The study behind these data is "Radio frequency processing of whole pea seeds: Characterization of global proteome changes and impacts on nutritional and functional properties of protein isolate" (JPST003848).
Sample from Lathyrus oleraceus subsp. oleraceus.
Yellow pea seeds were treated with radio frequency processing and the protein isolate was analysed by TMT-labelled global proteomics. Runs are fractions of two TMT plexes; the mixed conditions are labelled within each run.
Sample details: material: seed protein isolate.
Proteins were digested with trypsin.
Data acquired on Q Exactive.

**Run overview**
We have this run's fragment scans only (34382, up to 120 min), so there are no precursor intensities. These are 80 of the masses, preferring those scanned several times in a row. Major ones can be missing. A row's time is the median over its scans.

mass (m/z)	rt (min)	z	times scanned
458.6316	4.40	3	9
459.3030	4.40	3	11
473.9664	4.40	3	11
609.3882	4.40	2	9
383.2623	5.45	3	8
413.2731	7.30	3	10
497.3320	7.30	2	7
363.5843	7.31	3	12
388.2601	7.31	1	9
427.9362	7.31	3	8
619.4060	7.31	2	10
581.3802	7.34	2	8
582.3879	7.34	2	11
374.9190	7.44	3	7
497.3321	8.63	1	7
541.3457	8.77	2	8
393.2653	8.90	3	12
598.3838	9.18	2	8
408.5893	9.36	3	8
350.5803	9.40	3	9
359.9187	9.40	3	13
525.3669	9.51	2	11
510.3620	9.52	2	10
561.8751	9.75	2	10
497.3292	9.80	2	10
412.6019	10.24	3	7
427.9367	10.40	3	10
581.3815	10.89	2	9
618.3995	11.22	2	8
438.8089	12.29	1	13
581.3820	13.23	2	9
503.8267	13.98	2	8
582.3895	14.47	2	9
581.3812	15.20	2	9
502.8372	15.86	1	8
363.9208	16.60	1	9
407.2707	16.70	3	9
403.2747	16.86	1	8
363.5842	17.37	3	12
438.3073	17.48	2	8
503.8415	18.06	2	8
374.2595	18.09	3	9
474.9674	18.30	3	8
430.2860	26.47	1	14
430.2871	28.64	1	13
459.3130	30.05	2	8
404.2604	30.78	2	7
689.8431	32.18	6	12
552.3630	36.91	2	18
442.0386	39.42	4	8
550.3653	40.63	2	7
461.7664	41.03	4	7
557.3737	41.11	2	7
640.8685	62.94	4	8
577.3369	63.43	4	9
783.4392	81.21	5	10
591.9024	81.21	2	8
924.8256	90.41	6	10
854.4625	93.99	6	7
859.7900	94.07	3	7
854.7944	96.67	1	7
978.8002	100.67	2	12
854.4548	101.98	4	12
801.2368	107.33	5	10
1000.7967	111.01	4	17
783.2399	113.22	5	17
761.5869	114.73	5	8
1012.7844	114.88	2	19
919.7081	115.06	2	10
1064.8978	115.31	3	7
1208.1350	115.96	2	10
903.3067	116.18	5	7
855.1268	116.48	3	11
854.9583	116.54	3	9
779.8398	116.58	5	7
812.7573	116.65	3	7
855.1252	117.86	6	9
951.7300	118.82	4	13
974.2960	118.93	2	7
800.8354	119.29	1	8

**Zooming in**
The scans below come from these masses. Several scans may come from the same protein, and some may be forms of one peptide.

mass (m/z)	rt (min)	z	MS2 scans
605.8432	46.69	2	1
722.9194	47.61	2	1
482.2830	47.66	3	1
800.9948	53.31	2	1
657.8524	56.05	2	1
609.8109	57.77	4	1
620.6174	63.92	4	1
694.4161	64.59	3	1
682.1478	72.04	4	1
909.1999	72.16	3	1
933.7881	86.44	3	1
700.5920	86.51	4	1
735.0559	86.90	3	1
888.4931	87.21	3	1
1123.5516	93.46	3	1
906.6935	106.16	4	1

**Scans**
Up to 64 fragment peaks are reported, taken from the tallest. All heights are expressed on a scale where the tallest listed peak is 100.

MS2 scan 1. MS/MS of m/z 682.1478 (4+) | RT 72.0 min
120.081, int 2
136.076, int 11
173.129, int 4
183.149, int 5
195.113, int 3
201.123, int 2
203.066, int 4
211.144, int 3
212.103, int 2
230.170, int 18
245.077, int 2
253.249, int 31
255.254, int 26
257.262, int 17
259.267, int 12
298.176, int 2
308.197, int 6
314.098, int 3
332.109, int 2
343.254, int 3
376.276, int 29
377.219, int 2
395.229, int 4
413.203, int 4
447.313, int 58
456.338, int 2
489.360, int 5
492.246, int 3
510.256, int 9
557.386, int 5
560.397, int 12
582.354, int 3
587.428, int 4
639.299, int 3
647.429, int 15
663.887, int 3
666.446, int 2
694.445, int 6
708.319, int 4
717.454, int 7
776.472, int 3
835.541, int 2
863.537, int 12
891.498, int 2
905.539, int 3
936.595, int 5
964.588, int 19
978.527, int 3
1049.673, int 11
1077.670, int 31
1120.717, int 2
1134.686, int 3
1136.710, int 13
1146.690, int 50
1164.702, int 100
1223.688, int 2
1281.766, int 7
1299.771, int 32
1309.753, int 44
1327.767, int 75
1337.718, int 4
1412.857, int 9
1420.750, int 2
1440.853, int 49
Rank 1: [TMT6plex]-K[TMT6plex]FETLSYLPPLSDESIAK[TMT6plex]
Match confidence: very strong, 99%
From: Ribulose bisphosphate carboxylase small subunit (KIW84_040443, A0A9D4X7I8)
Assignments: y1 +K[TMT6plex] 376.276, y2 +A 447.313, y3 +I 560.397, y4 +S 647.429, y5 +E 776.472, y6 +D 891.498, y7 +S 978.527, b1 +[TMT6plex]-K[TMT6plex] 587.428, b3 +FE 863.537, b4 +T 964.588, b5 +L 1077.670, b6 +S 1164.702, b7 +Y 1327.767, b8 +L 1440.853, b6-H2O 1146.690, b7-H2O 1309.753, a3 835.541, a4 936.595, a5 1049.673, a6 1136.710, a7 1299.771, a8 1412.857, internal LS-CO 173.129, internal LP-CO 183.149, internal PP 195.113, internal LS 201.123, internal SD 203.066, internal LP 211.144, internal DE 245.077, internal PLS 298.176, internal LPP 308.197, internal SDE-H2O 314.098, internal SDE 332.109, internal PPLS 395.229, internal PLSD 413.203, internal PPLSD 510.256, internal PPLSDE 639.299, immonium F 120.081, immonium Y 136.076, intact tag 230.170

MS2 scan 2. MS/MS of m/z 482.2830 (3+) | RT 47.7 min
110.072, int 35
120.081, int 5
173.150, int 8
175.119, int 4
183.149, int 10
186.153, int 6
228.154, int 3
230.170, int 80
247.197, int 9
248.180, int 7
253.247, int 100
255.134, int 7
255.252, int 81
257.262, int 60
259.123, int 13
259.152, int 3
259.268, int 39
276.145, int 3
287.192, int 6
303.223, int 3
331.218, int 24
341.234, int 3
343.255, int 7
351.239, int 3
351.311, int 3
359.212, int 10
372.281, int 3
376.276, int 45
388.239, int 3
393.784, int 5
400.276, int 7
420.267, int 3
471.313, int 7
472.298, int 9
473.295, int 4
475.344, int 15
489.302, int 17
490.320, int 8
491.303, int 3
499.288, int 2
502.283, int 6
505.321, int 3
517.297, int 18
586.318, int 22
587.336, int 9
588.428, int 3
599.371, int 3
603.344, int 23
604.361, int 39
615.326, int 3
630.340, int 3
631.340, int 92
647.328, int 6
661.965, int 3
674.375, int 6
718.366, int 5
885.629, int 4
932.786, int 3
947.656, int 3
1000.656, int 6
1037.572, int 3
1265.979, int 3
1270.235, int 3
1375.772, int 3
Rank 1: [TMT6plex]-TWNPINNK[TMT6plex]
Match confidence: very strong, 99%
From: Ribulose bisphosphate carboxylase small subunit (KIW84_040443, A0A9D4X7I8)
Assignments: y1 +K[TMT6plex] 376.276, y2 +N 490.320, y3 +N 604.361, b1 +[TMT6plex]-T 331.218, b2 +W 517.297, b3 +N 631.340, y2-NH3 473.295, y3-NH3 587.336, b2-H2O 499.288, a1 303.223, a2 489.302, a3 603.344, intact tag 230.170

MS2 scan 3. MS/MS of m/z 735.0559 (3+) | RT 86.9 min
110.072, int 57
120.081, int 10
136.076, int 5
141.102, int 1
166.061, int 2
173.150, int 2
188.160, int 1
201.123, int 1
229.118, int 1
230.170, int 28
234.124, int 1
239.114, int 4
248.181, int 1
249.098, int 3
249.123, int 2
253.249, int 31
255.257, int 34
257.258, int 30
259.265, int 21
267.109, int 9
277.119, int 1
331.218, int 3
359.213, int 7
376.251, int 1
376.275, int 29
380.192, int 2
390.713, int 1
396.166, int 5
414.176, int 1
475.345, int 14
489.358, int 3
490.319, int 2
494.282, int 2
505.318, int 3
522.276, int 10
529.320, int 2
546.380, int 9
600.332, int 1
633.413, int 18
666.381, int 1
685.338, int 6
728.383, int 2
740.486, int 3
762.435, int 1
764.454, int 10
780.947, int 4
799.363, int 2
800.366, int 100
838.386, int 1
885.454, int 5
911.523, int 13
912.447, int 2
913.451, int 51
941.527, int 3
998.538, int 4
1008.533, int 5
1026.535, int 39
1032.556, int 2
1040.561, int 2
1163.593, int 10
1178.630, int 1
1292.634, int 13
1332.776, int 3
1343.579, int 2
Rank 1: [TMT6plex]-EYYDLLHEFMSAVK[TMT6plex]
Match confidence: very strong, 99%
From: Malic enzyme (KIW84_070459, A0A9D4ZTM9)
Assignments: y1 +K[TMT6plex] 376.275, y2 +V 475.345, y3 +A 546.380, y4 +S 633.413, y5 +M 764.454, y6 +F 911.523, y7 +E 1040.561, b1 +[TMT6plex]-E 359.213, b2 +Y 522.276, b3 +Y 685.338, b4 +D 800.366, b5 +L 913.451, b6 +L 1026.535, b7 +H 1163.593, b8 +E 1292.634, b6-H2O 1008.533, a1 331.218, a2 494.282, a5 885.454, a6 998.538, internal DL-CO 201.123, internal DL 229.118, internal HE-CO 239.114, internal HE-H2O 249.098, internal EF-CO 249.123, internal HE 267.109, internal EF 277.119, internal LHE 380.192, internal HEF-H2O 396.166, internal HEF 414.176, immonium H 110.072, immonium F 120.081, immonium Y 136.076, intact tag 230.170

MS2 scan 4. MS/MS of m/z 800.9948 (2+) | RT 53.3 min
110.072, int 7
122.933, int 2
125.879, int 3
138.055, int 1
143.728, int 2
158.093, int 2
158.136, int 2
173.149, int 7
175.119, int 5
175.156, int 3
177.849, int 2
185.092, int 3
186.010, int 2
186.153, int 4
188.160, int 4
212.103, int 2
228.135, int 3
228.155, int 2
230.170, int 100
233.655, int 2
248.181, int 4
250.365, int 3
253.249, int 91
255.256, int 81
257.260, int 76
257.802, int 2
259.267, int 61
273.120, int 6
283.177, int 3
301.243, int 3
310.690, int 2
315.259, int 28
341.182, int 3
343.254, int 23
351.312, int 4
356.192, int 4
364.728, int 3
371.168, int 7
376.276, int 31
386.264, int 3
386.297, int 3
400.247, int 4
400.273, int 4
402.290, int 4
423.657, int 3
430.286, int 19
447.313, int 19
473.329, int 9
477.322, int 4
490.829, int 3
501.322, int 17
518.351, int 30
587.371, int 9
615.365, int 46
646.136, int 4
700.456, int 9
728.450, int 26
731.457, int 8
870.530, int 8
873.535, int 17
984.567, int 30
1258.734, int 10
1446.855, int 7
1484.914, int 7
Rank 1: [TMT6plex]-ISANIAANVAAK[TMT6plex]
Match confidence: very strong, 99%
From: Malic enzyme (KIW84_070459, A0A9D4ZTM9)
Assignments: y1 +K[TMT6plex] 376.276, y2 +A 447.313, y3 +A 518.351, y5 +NV 731.457, y7 +AA 873.535, y11 1258.734, b1 +[TMT6plex]-I 343.254, b2 +S 430.286, b3 +A 501.322, b4 +N 615.365, b5 +I 728.450, b7 +AA 870.530, b8 +N 984.567, a1 315.259, a2 402.290, a3 473.329, a4 587.371, a5 700.456, internal SAN 273.120, internal AANV 356.192, intact tag 230.170

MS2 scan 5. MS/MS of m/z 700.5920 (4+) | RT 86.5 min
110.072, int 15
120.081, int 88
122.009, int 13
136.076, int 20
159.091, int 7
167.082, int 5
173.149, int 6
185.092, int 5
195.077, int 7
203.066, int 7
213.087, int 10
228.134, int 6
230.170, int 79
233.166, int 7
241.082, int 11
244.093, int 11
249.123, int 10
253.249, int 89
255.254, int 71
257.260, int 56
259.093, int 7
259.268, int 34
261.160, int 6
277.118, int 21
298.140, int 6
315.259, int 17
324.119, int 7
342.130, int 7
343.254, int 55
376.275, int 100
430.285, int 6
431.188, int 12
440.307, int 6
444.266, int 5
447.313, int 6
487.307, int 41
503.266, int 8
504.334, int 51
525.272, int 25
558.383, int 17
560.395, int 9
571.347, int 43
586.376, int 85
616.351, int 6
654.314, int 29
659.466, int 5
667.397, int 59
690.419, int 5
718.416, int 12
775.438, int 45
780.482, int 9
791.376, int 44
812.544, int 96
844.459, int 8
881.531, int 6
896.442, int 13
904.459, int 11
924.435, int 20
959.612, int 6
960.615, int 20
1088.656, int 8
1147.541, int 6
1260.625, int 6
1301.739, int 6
Rank 1: [+229.1629]-LPMFGC[+45.9877]VDSSQVINEIHEC[+45.9877]K[+229.1629]
Match confidence: strong, 90%
From: Ribulose bisphosphate carboxylase small subunit (KIW84_040443, A0A9D4X7I8)
Assignments: y1 +K[+229.1629] 376.275, y2 +C[+45.9877] 525.272, y3 +E 654.314, y4 +H 791.376, y5 +I 904.459, y7 +NE 1147.541, y8 +I 1260.625, b1 +[+229.1629]-L 343.254, b2 +P 440.307, b3 +M 571.347, b4 +F 718.416, b5 +G 775.438, b6 +C[+45.9877] 924.435, a1 315.259, a4 690.419, a6 896.442, immonium H 110.072, immonium F 120.081, intact tag 230.170

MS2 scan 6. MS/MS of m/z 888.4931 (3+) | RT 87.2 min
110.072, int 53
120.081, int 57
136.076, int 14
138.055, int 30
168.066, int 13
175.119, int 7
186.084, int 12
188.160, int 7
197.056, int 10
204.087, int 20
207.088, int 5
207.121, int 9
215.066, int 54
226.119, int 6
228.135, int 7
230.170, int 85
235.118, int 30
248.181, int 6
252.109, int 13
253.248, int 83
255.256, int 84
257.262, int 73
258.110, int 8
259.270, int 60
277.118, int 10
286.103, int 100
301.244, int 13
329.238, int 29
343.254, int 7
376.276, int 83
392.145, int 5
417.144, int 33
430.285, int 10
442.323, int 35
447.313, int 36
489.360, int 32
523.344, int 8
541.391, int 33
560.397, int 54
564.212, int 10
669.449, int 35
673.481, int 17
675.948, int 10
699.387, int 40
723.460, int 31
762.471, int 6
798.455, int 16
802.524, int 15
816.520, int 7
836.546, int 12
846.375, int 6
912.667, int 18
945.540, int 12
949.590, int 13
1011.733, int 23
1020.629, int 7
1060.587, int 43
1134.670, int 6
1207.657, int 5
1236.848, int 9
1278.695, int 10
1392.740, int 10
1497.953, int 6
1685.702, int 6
Rank 1: [TMT6plex]-VLVQFEDFANHNAFELLAK[TMT6plex]
Match confidence: very strong, 99%
From: Malic enzyme (KIW84_070459, A0A9D4ZTM9)
Assignments: y1 +K[TMT6plex] 376.276, y2 +A 447.313, y3 +L 560.397, y4 +L 673.481, y5 +E 802.524, y6 +F 949.590, y7 +A 1020.629, y8 +N 1134.670, b1 +[TMT6plex]-V 329.238, b2 +L 442.323, b3 +V 541.391, b4 +Q 669.449, b5 +F 816.520, b7 +ED 1060.587, b8 +F 1207.657, b9 +A 1278.695, b10 +N 1392.740, y2-NH3 430.285, a1 301.244, internal FED 392.145, immonium H 110.072, immonium F 120.081, intact tag 230.170

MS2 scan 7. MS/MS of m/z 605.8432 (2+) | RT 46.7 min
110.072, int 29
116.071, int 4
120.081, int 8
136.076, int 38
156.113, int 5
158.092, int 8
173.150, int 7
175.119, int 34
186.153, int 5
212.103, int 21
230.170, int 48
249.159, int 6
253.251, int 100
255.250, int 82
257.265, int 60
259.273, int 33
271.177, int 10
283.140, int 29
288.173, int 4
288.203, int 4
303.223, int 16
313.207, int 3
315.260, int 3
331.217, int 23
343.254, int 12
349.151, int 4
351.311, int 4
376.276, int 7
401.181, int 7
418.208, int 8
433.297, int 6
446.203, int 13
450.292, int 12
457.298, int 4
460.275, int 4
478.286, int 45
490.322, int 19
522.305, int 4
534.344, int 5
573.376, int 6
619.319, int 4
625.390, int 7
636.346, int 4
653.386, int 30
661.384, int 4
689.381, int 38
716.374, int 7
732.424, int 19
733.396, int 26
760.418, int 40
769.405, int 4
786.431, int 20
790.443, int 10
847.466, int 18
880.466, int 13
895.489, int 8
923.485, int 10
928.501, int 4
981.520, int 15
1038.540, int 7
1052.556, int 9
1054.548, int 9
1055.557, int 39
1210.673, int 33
Rank 1: [TMT6plex]-TFPNAYIR
Match confidence: very strong, 99%
From: Ribulose bisphosphate carboxylase small subunit (KIW84_040443, A0A9D4X7I8)
Assignments: y1 +R 175.119, y2 +I 288.203, y4 +AY 522.305, y5 +N 636.346, y6 +P 733.396, y7 +F 880.466, b1 +[TMT6plex]-T 331.217, b2 +F 478.286, b4 +PN 689.381, b5 +A 760.418, b6 +Y 923.485, y1-NH3 158.092, y2-NH3 271.177, y5-NH3 619.319, y6-NH3 716.374, b2-H2O 460.275, a1 303.223, a2 450.292, a4 661.384, a5 732.424, a6 895.489, precursor 1210.673, internal PNA 283.140, internal NAY 349.151, internal PNAY 446.203, immonium F 120.081, immonium Y 136.076, intact tag 230.170

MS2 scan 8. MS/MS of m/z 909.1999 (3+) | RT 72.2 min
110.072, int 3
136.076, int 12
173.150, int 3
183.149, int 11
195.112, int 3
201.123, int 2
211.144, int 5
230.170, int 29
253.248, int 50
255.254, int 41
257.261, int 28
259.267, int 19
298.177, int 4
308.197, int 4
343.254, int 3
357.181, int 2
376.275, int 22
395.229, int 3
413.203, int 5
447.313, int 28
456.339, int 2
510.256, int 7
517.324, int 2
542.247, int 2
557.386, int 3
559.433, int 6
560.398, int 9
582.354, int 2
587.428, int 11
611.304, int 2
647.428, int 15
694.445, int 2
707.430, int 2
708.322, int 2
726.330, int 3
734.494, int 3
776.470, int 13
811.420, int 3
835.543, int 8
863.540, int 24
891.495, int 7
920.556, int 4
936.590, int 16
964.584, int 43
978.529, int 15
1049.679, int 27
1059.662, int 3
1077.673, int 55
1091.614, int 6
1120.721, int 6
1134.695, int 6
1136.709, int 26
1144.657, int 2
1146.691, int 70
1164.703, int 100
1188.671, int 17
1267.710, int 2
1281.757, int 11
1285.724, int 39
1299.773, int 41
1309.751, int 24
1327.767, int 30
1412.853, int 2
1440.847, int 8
The same neutral mass as scan 1, at another charge and at about the same time. The peaks in common include scan 1's b8, y1, y2, y3, y4, y5, y6 and y7.
Rank 1: [TMT6plex]-K[TMT6plex]FETLSYLPPLSDESIAK[TMT6plex]
Match confidence: strong, 90%
From: Ribulose bisphosphate carboxylase small subunit (KIW84_040443, A0A9D4X7I8)
Assignments: y1 +K[TMT6plex] 376.275, y2 +A 447.313, y3 +I 560.398, y4 +S 647.428, y5 +E 776.470, y6 +D 891.495, y7 +S 978.529, y8 +L 1091.614, y9 +P 1188.671, y10 +P 1285.724, b1 +[TMT6plex]-K[TMT6plex] 587.428, b2 +F 734.494, b3 +E 863.540, b4 +T 964.584, b5 +L 1077.673, b6 +S 1164.703, b7 +Y 1327.767, b8 +L 1440.847, y10-H2O 1267.710, b5-H2O 1059.662, b6-H2O 1146.691, b7-H2O 1309.751, a1 559.433, a3 835.543, a4 936.590, a5 1049.679, a6 1136.709, a7 1299.773, a8 1412.853, internal LP-CO 183.149, internal PP 195.112, internal LS 201.123, internal LP 211.144, internal PLS 298.177, internal LPP 308.197, internal PPLS 395.229, internal PLSD 413.203, internal PPLSD 510.256, internal PLSDE 542.247, immonium Y 136.076, intact tag 230.170

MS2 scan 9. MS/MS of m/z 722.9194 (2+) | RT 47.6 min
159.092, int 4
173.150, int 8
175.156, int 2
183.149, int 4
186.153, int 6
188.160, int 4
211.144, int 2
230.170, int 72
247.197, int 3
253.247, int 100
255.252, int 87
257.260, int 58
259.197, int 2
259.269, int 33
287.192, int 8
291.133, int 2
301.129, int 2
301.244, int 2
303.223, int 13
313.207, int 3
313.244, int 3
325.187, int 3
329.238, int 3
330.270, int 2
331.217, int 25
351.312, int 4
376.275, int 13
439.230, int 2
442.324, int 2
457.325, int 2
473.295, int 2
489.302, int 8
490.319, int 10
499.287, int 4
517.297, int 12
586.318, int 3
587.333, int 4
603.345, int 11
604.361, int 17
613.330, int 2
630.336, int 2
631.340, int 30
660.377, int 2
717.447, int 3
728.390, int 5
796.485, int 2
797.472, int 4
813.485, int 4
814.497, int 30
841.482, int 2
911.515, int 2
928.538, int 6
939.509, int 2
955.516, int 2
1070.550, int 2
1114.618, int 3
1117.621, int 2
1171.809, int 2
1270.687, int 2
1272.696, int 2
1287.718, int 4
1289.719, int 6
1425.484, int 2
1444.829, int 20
Same neutral mass as scan 2, in a different charge state and at about the same time. Shared peaks include scan 2's b1, b2, b3, y1, y2 and y3.
Rank 1: [TMT6plex]-TWNPINNK[TMT6plex]
Match confidence: very strong, 99%
From: Ribulose bisphosphate carboxylase small subunit (KIW84_040443, A0A9D4X7I8)
Assignments: y1 +K[TMT6plex] 376.275, y2 +N 490.319, y3 +N 604.361, y4 +I 717.447, y5 +P 814.497, y6 +N 928.538, y7 +W 1114.618, b1 +[TMT6plex]-T 331.217, b2 +W 517.297, b3 +N 631.340, b4 +P 728.390, b5 +I 841.482, b6 +N 955.516, y2-NH3 473.295, y3-NH3 587.333, y5-NH3 797.472, y6-NH3 911.515, b2-H2O 499.287, b3-H2O 613.330, a1 303.223, a2 489.302, a3 603.345, a5 813.485, precursor 1444.829, internal NPI 325.187, internal NPIN 439.230, immonium W 159.092, intact tag 230.170

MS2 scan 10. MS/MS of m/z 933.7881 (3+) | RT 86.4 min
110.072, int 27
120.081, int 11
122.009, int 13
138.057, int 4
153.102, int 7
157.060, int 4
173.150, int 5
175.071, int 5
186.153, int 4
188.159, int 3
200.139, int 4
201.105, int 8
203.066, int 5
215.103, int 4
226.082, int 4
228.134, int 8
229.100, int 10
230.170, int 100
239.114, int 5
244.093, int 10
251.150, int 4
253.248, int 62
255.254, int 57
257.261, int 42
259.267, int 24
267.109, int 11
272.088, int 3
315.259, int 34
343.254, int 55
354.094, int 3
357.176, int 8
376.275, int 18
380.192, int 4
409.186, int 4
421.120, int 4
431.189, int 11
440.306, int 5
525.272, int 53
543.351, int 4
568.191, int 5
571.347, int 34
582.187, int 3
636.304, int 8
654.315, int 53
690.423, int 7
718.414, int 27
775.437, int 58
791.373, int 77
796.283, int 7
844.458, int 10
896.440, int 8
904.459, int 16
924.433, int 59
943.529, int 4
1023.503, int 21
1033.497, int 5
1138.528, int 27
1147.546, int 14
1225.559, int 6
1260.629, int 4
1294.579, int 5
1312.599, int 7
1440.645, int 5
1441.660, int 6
Same neutral mass as scan 5, at another charge and at about the same time. The peaks in common include scan 5's b6, y1, y2, y3, y4, y5, y7 and y8.
Rank 1: [+229.1629]-LPMFGC[+45.9877]VDSSQVINEIHEC[+45.9877]K[+229.1629]
Match confidence: strong, 90%
From: Ribulose bisphosphate carboxylase small subunit (KIW84_040443, A0A9D4X7I8)
Assignments: y1 +K[+229.1629] 376.275, y2 +C[+45.9877] 525.272, y3 +E 654.315, y4 +H 791.373, y5 +I 904.459, y6 +E 1033.497, y7 +N 1147.546, y8 +I 1260.629, b1 +[+229.1629]-L 343.254, b2 +P 440.306, b3 +M 571.347, b4 +F 718.414, b5 +G 775.437, b6 +C[+45.9877] 924.433, b7 +V 1023.503, b8 +D 1138.528, b9 +S 1225.559, b10 +S 1312.599, b11 +Q 1440.645, y3-H2O 636.304, b10-H2O 1294.579, a1 315.259, a3 543.351, a4 690.423, a6 896.440, internal SS-H2O 157.060, internal SS 175.071, internal QV-CO 200.139, internal PM-CO 201.105, internal DS 203.066, internal VD 215.103, internal NE-H2O 226.082, internal QV 228.134, internal PM 229.100, internal HE-CO 239.114, internal NE 244.093, internal IH 251.150, internal HE 267.109, internal FGC[+45.9877] 354.094, internal INE 357.176, internal EIH 380.192, internal GC[+45.9877]VD 421.120, internal PMFGC[+45.9877] 582.187, immonium H 110.072, immonium F 120.081, intact tag 230.170, b11+i 1441.660

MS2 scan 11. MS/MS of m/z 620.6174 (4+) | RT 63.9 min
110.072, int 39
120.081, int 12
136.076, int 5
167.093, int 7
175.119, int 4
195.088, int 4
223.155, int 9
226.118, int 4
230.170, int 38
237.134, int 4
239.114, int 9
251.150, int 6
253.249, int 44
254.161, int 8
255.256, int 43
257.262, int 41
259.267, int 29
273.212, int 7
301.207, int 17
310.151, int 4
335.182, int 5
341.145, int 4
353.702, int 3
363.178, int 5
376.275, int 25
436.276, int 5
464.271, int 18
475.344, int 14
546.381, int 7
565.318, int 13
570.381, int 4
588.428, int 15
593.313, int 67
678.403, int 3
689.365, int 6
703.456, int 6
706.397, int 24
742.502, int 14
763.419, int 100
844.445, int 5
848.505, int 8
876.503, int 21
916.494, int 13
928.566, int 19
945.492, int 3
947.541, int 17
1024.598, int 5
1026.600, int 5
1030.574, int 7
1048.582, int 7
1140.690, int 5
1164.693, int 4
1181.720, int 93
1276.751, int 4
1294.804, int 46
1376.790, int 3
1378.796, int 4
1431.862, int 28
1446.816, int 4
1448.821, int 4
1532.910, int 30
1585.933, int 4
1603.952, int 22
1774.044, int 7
Rank 1: [TMT6plex]-AYELGLATHLPRPQDLVK[TMT6plex]
Match confidence: very strong, 99%
From: Malic enzyme (KIW84_070459, A0A9D4ZTM9)
Assignments: y1 +K[TMT6plex] 376.275, y2 +V 475.344, y3 +L 588.428, y4 +D 703.456, y6 +PQ 928.566, y8 +PR 1181.720, y9 +L 1294.804, y10 +H 1431.862, y11 +T 1532.910, y12 +A 1603.952, y14 +GL 1774.044, b1 +[TMT6plex]-A 301.207, b2 +Y 464.271, b3 +E 593.313, b4 +L 706.397, b5 +G 763.419, b6 +L 876.503, b7 +A 947.541, b8 +T 1048.582, y8-NH3 1164.693, y12-H2O 1585.933, b8-H2O 1030.574, a1 273.212, a2 436.276, a3 565.318, a4 678.403, a6 848.505, internal HL-CO 223.155, internal PQ 226.118, internal TH 239.114, internal HL 251.150, internal PR 254.161, internal ATH 310.151, internal PQD 341.145, immonium H 110.072, immonium Y 136.076, intact tag 230.170

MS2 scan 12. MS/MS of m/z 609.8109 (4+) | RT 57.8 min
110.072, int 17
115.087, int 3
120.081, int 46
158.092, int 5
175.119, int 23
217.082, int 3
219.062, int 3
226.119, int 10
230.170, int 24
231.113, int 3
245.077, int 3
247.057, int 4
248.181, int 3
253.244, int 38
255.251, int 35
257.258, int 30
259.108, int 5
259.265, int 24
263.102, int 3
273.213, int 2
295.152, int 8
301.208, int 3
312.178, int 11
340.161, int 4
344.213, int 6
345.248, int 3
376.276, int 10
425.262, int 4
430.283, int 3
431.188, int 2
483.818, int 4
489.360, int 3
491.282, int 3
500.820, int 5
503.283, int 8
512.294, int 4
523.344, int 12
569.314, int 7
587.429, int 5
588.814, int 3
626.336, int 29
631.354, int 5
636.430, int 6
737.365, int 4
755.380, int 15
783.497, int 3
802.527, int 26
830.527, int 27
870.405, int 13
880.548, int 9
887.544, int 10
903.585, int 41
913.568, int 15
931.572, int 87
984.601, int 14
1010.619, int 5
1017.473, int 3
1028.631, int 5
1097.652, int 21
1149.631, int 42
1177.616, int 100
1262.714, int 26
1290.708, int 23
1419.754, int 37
Rank 1: [+229.1629]-K[+229.1629]GWTPC[+45.9877]LEFDEGGSIHR
Match confidence: strong, 90%
From: Ribulose bisphosphate carboxylase small subunit (KIW84_040443, A0A9D4X7I8)
Assignments: y1 +R 175.119, y2 +H 312.178, y3 +I 425.262, y4 +S 512.294, y5 +G 569.314, y6 +G 626.336, y7 +E 755.380, y8 +D 870.405, y9 +F 1017.473, b1 +[+229.1629]-K[+229.1629] 587.429, b3 +GW 830.527, b4 +T 931.572, b5 +P 1028.631, b6 +C[+45.9877] 1177.616, b7 +L 1290.708, b8 +E 1419.754, y1-NH3 158.092, y2-NH3 295.152, y7-H2O 737.365, b4-H2O 913.568, b5-H2O 1010.619, a3 802.527, a4 903.585, a6 1149.631, a7 1262.714, internal DE-CO 217.082, internal PC[+45.9877]-CO 219.062, internal DE 245.077, internal PC[+45.9877] 247.057, internal FD 263.102, immonium H 110.072, immonium F 120.081, intact tag 230.170

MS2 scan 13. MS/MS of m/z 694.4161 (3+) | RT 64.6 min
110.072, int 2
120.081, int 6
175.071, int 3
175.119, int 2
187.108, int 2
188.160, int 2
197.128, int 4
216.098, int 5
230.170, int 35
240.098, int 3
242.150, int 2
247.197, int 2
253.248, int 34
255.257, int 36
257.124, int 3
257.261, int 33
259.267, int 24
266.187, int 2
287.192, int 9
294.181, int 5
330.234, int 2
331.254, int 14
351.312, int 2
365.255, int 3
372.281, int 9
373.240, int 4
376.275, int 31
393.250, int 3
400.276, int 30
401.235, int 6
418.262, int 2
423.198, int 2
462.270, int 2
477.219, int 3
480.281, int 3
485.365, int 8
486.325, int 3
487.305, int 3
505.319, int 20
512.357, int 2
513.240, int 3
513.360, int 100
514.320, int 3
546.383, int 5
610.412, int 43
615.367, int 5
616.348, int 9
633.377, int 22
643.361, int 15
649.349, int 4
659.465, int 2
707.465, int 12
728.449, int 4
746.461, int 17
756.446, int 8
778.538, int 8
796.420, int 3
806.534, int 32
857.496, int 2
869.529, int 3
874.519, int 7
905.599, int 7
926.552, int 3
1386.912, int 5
Rank 1: [TMT6plex]-GLLPPVVSSQQLQEK[TMT6plex]
Match confidence: very strong, 99%
From: Malic enzyme (KIW84_070459, A0A9D4ZTM9)
Assignments: y1 +K[TMT6plex] 376.275, y2 +E 505.319, y3 +Q 633.377, y4 +L 746.461, y5 +Q 874.519, b1 +[TMT6plex]-G 287.192, b2 +L 400.276, b3 +L 513.360, b4 +P 610.412, b5 +P 707.465, b6 +V 806.534, b7 +V 905.599, y2-H2O 487.305, y3-H2O 615.367, y3-NH3 616.348, y4-H2O 728.449, y5-NH3 857.496, a2 372.281, a3 485.365, a6 778.538, internal SS 175.071, internal VS 187.108, internal PV 197.128, internal SQ 216.098, internal QL 242.150, internal QQ 257.124, internal PPV 294.181, internal PPVV 393.250, internal PPVVS 480.281, intact tag 230.170

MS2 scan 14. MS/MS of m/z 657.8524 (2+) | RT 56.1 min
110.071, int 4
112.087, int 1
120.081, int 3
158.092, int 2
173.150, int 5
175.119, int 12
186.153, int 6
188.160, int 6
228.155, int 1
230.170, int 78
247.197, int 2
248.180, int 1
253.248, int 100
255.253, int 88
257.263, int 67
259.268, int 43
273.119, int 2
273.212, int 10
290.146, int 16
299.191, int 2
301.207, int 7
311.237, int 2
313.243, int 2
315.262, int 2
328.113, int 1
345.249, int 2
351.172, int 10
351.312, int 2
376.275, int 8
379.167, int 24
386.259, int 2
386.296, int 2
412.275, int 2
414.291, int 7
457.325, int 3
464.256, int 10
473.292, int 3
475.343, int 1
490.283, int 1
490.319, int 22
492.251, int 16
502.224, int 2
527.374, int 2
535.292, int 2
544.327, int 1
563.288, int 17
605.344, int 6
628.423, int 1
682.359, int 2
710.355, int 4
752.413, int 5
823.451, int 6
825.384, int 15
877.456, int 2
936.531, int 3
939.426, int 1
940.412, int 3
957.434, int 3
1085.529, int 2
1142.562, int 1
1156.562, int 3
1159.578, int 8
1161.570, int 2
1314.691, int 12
Rank 1: [+229.1629]-C[+45.9877]LAFDNK[+229.1629]
Match confidence: strong, 90%
From: Ribulose bisphosphate carboxylase small subunit (KIW84_040443, A0A9D4X7I8)
Assignments: y1 +K[+229.1629] 376.275, y2 +N 490.319, y3 +D 605.344, y4 +F 752.413, y5 +A 823.451, y6 +L 936.531, b1 +[+229.1629]-C[+45.9877] 379.167, b2 +L 492.251, b3 +A 563.288, b4 +F 710.355, b5 +D 825.384, b6 +N 939.426, y2-NH3 473.292, a1 351.172, a2 464.256, a3 535.292, a4 682.359, precursor 1314.691, immonium F 120.081, intact tag 230.170

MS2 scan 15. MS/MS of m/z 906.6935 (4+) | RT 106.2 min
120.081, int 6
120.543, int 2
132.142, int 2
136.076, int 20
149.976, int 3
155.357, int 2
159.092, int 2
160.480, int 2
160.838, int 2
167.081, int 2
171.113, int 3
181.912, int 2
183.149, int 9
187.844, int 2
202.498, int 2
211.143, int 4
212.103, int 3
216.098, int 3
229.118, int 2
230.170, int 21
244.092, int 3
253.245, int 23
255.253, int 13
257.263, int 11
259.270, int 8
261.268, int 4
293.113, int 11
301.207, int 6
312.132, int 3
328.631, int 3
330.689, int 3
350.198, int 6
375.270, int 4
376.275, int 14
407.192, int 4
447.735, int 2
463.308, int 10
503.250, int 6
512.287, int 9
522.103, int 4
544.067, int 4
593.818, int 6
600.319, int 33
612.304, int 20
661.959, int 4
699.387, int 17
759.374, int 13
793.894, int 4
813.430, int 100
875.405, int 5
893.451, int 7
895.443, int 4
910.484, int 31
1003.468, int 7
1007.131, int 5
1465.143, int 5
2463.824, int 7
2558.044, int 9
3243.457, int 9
Rank 1: [+229.1629]-APSDVNPLYEALGLYDLGSSQAMQDFC[+45.9877]SK[+229.1629]
Match confidence: strong, 90%
From: 2-oxoglutarate-dependent dioxygenase DAO (KIW84_024258, A0A9D4YF78)
Assignments: y1 +K[+229.1629] 376.275, y2 +S 463.308, y3 +C[+45.9877] 612.304, y4 +F 759.374, b1 +[+229.1629]-A 301.207, b4 +PSD 600.319, b5 +V 699.387, b6 +N 813.430, b7 +P 910.484, b7-NH3 893.451, internal LG 171.113, internal PL-CO 183.149, internal PL 211.143, internal NP 212.103, internal SQ 216.098, internal DL 229.118, internal QD 244.092, internal YE 293.113, internal PLYE 503.250, immonium F 120.081, immonium Y 136.076, intact tag 230.170

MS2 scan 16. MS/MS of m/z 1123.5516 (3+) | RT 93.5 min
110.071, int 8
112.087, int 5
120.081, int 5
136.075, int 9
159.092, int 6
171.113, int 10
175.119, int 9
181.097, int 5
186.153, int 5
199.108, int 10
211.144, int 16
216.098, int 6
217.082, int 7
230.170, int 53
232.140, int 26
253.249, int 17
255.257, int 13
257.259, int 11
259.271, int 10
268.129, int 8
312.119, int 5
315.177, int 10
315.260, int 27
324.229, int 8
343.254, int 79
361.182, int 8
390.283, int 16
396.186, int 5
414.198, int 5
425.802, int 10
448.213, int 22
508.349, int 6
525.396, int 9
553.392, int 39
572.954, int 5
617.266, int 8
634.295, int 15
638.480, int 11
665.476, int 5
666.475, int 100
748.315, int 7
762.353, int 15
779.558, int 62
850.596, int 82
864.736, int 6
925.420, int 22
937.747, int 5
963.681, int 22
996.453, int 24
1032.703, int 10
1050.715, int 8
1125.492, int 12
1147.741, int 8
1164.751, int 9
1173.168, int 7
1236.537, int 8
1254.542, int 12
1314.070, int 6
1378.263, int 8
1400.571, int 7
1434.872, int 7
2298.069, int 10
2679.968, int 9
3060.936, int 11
Rank 1: [+229.1629]-IPLILALSNPTSQSEC[+45.9877]TAEEAYQWSEGR
Match confidence: strong, 90%
From: Malic enzyme (KIW84_070459, A0A9D4ZTM9)
Assignments: y1 +R 175.119, y2 +G 232.140, y3 +E 361.182, y3^2 181.097, y4 +S 448.213, y5 +W 634.295, y6 +Q 762.353, y7 +Y 925.420, y8 +A 996.453, y9 +E 1125.492, y10 +E 1254.542, b1 +[+229.1629]-I 343.254, b3 +PL 553.392, b4 +I 666.475, b5 +L 779.558, b6 +A 850.596, b7 +L 963.681, b8 +S 1050.715, b9 +N 1164.751, y4-NH3^2 216.098, y5-NH3 617.266, y10-H2O 1236.537, b8-H2O 1032.703, a1 315.260, a3 525.396, a4 638.480, internal PT-CO 171.113, internal PT 199.108, internal PL 211.144, internal SE 217.082, internal PLI 324.229, internal PTSQ 414.198, internal PLILA 508.349, immonium R-NH3 112.087, immonium Y 136.075, immonium W 159.092, intact tag 230.170

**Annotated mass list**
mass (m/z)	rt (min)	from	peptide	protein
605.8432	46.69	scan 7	[TMT6plex]-TFPNAYIR	Ribulose bisphosphate carboxylase small subunit (A0A9D4X7I8)
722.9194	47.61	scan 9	[TMT6plex]-TWNPINNK[TMT6plex]	Ribulose bisphosphate carboxylase small subunit (A0A9D4X7I8)
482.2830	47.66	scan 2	[TMT6plex]-TWNPINNK[TMT6plex]	Ribulose bisphosphate carboxylase small subunit (A0A9D4X7I8)
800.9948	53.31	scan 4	[TMT6plex]-ISANIAANVAAK[TMT6plex]	Malic enzyme (A0A9D4ZTM9)
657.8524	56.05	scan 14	[+229.1629]-C[+45.9877]LAFDNK[+229.1629]	Ribulose bisphosphate carboxylase small subunit (A0A9D4X7I8)
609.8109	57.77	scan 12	[+229.1629]-K[+229.1629]GWTPC[+45.9877]LEFDEGGSIHR	Ribulose bisphosphate carboxylase small subunit (A0A9D4X7I8)
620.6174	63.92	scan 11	[TMT6plex]-AYELGLATHLPRPQDLVK[TMT6plex]	Malic enzyme (A0A9D4ZTM9)
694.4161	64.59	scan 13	[TMT6plex]-GLLPPVVSSQQLQEK[TMT6plex]	Malic enzyme (A0A9D4ZTM9)
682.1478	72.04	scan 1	[TMT6plex]-K[TMT6plex]FETLSYLPPLSDESIAK[TMT6plex]	Ribulose bisphosphate carboxylase small subunit (A0A9D4X7I8)
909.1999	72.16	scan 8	[TMT6plex]-K[TMT6plex]FETLSYLPPLSDESIAK[TMT6plex]	Ribulose bisphosphate carboxylase small subunit (A0A9D4X7I8)
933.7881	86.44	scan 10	[+229.1629]-LPMFGC[+45.9877]VDSSQVINEIHEC[+45.9877]K[+229.1629]	Ribulose bisphosphate carboxylase small subunit (A0A9D4X7I8)
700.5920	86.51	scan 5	[+229.1629]-LPMFGC[+45.9877]VDSSQVINEIHEC[+45.9877]K[+229.1629]	Ribulose bisphosphate carboxylase small subunit (A0A9D4X7I8)
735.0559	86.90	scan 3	[TMT6plex]-EYYDLLHEFMSAVK[TMT6plex]	Malic enzyme (A0A9D4ZTM9)
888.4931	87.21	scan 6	[TMT6plex]-VLVQFEDFANHNAFELLAK[TMT6plex]	Malic enzyme (A0A9D4ZTM9)
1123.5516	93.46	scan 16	[+229.1629]-IPLILALSNPTSQSEC[+45.9877]TAEEAYQWSEGR	Malic enzyme (A0A9D4ZTM9)
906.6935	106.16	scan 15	[+229.1629]-APSDVNPLYEALGLYDLGSSQAMQDFC[+45.9877]SK[+229.1629]	2-oxoglutarate-dependent dioxygenase DAO (A0A9D4YF78)

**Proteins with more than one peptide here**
- Scans 1, 2, 5, 7, 8, 9, 10, 12 and 14: 6 peptides of Ribulose bisphosphate carboxylase small subunit (KIW84_040443, A0A9D4X7I8). These scans cover residues 69-94, 102-118, 137-156 and 158-172 of its 189 residues.
- Scans 3, 4, 6, 11, 13 and 16: 6 peptides of Malic enzyme (KIW84_070459, A0A9D4ZTM9). These scans cover residues 79-93, 285-298, 305-323, 467-494 and 575-604 of its 619 residues.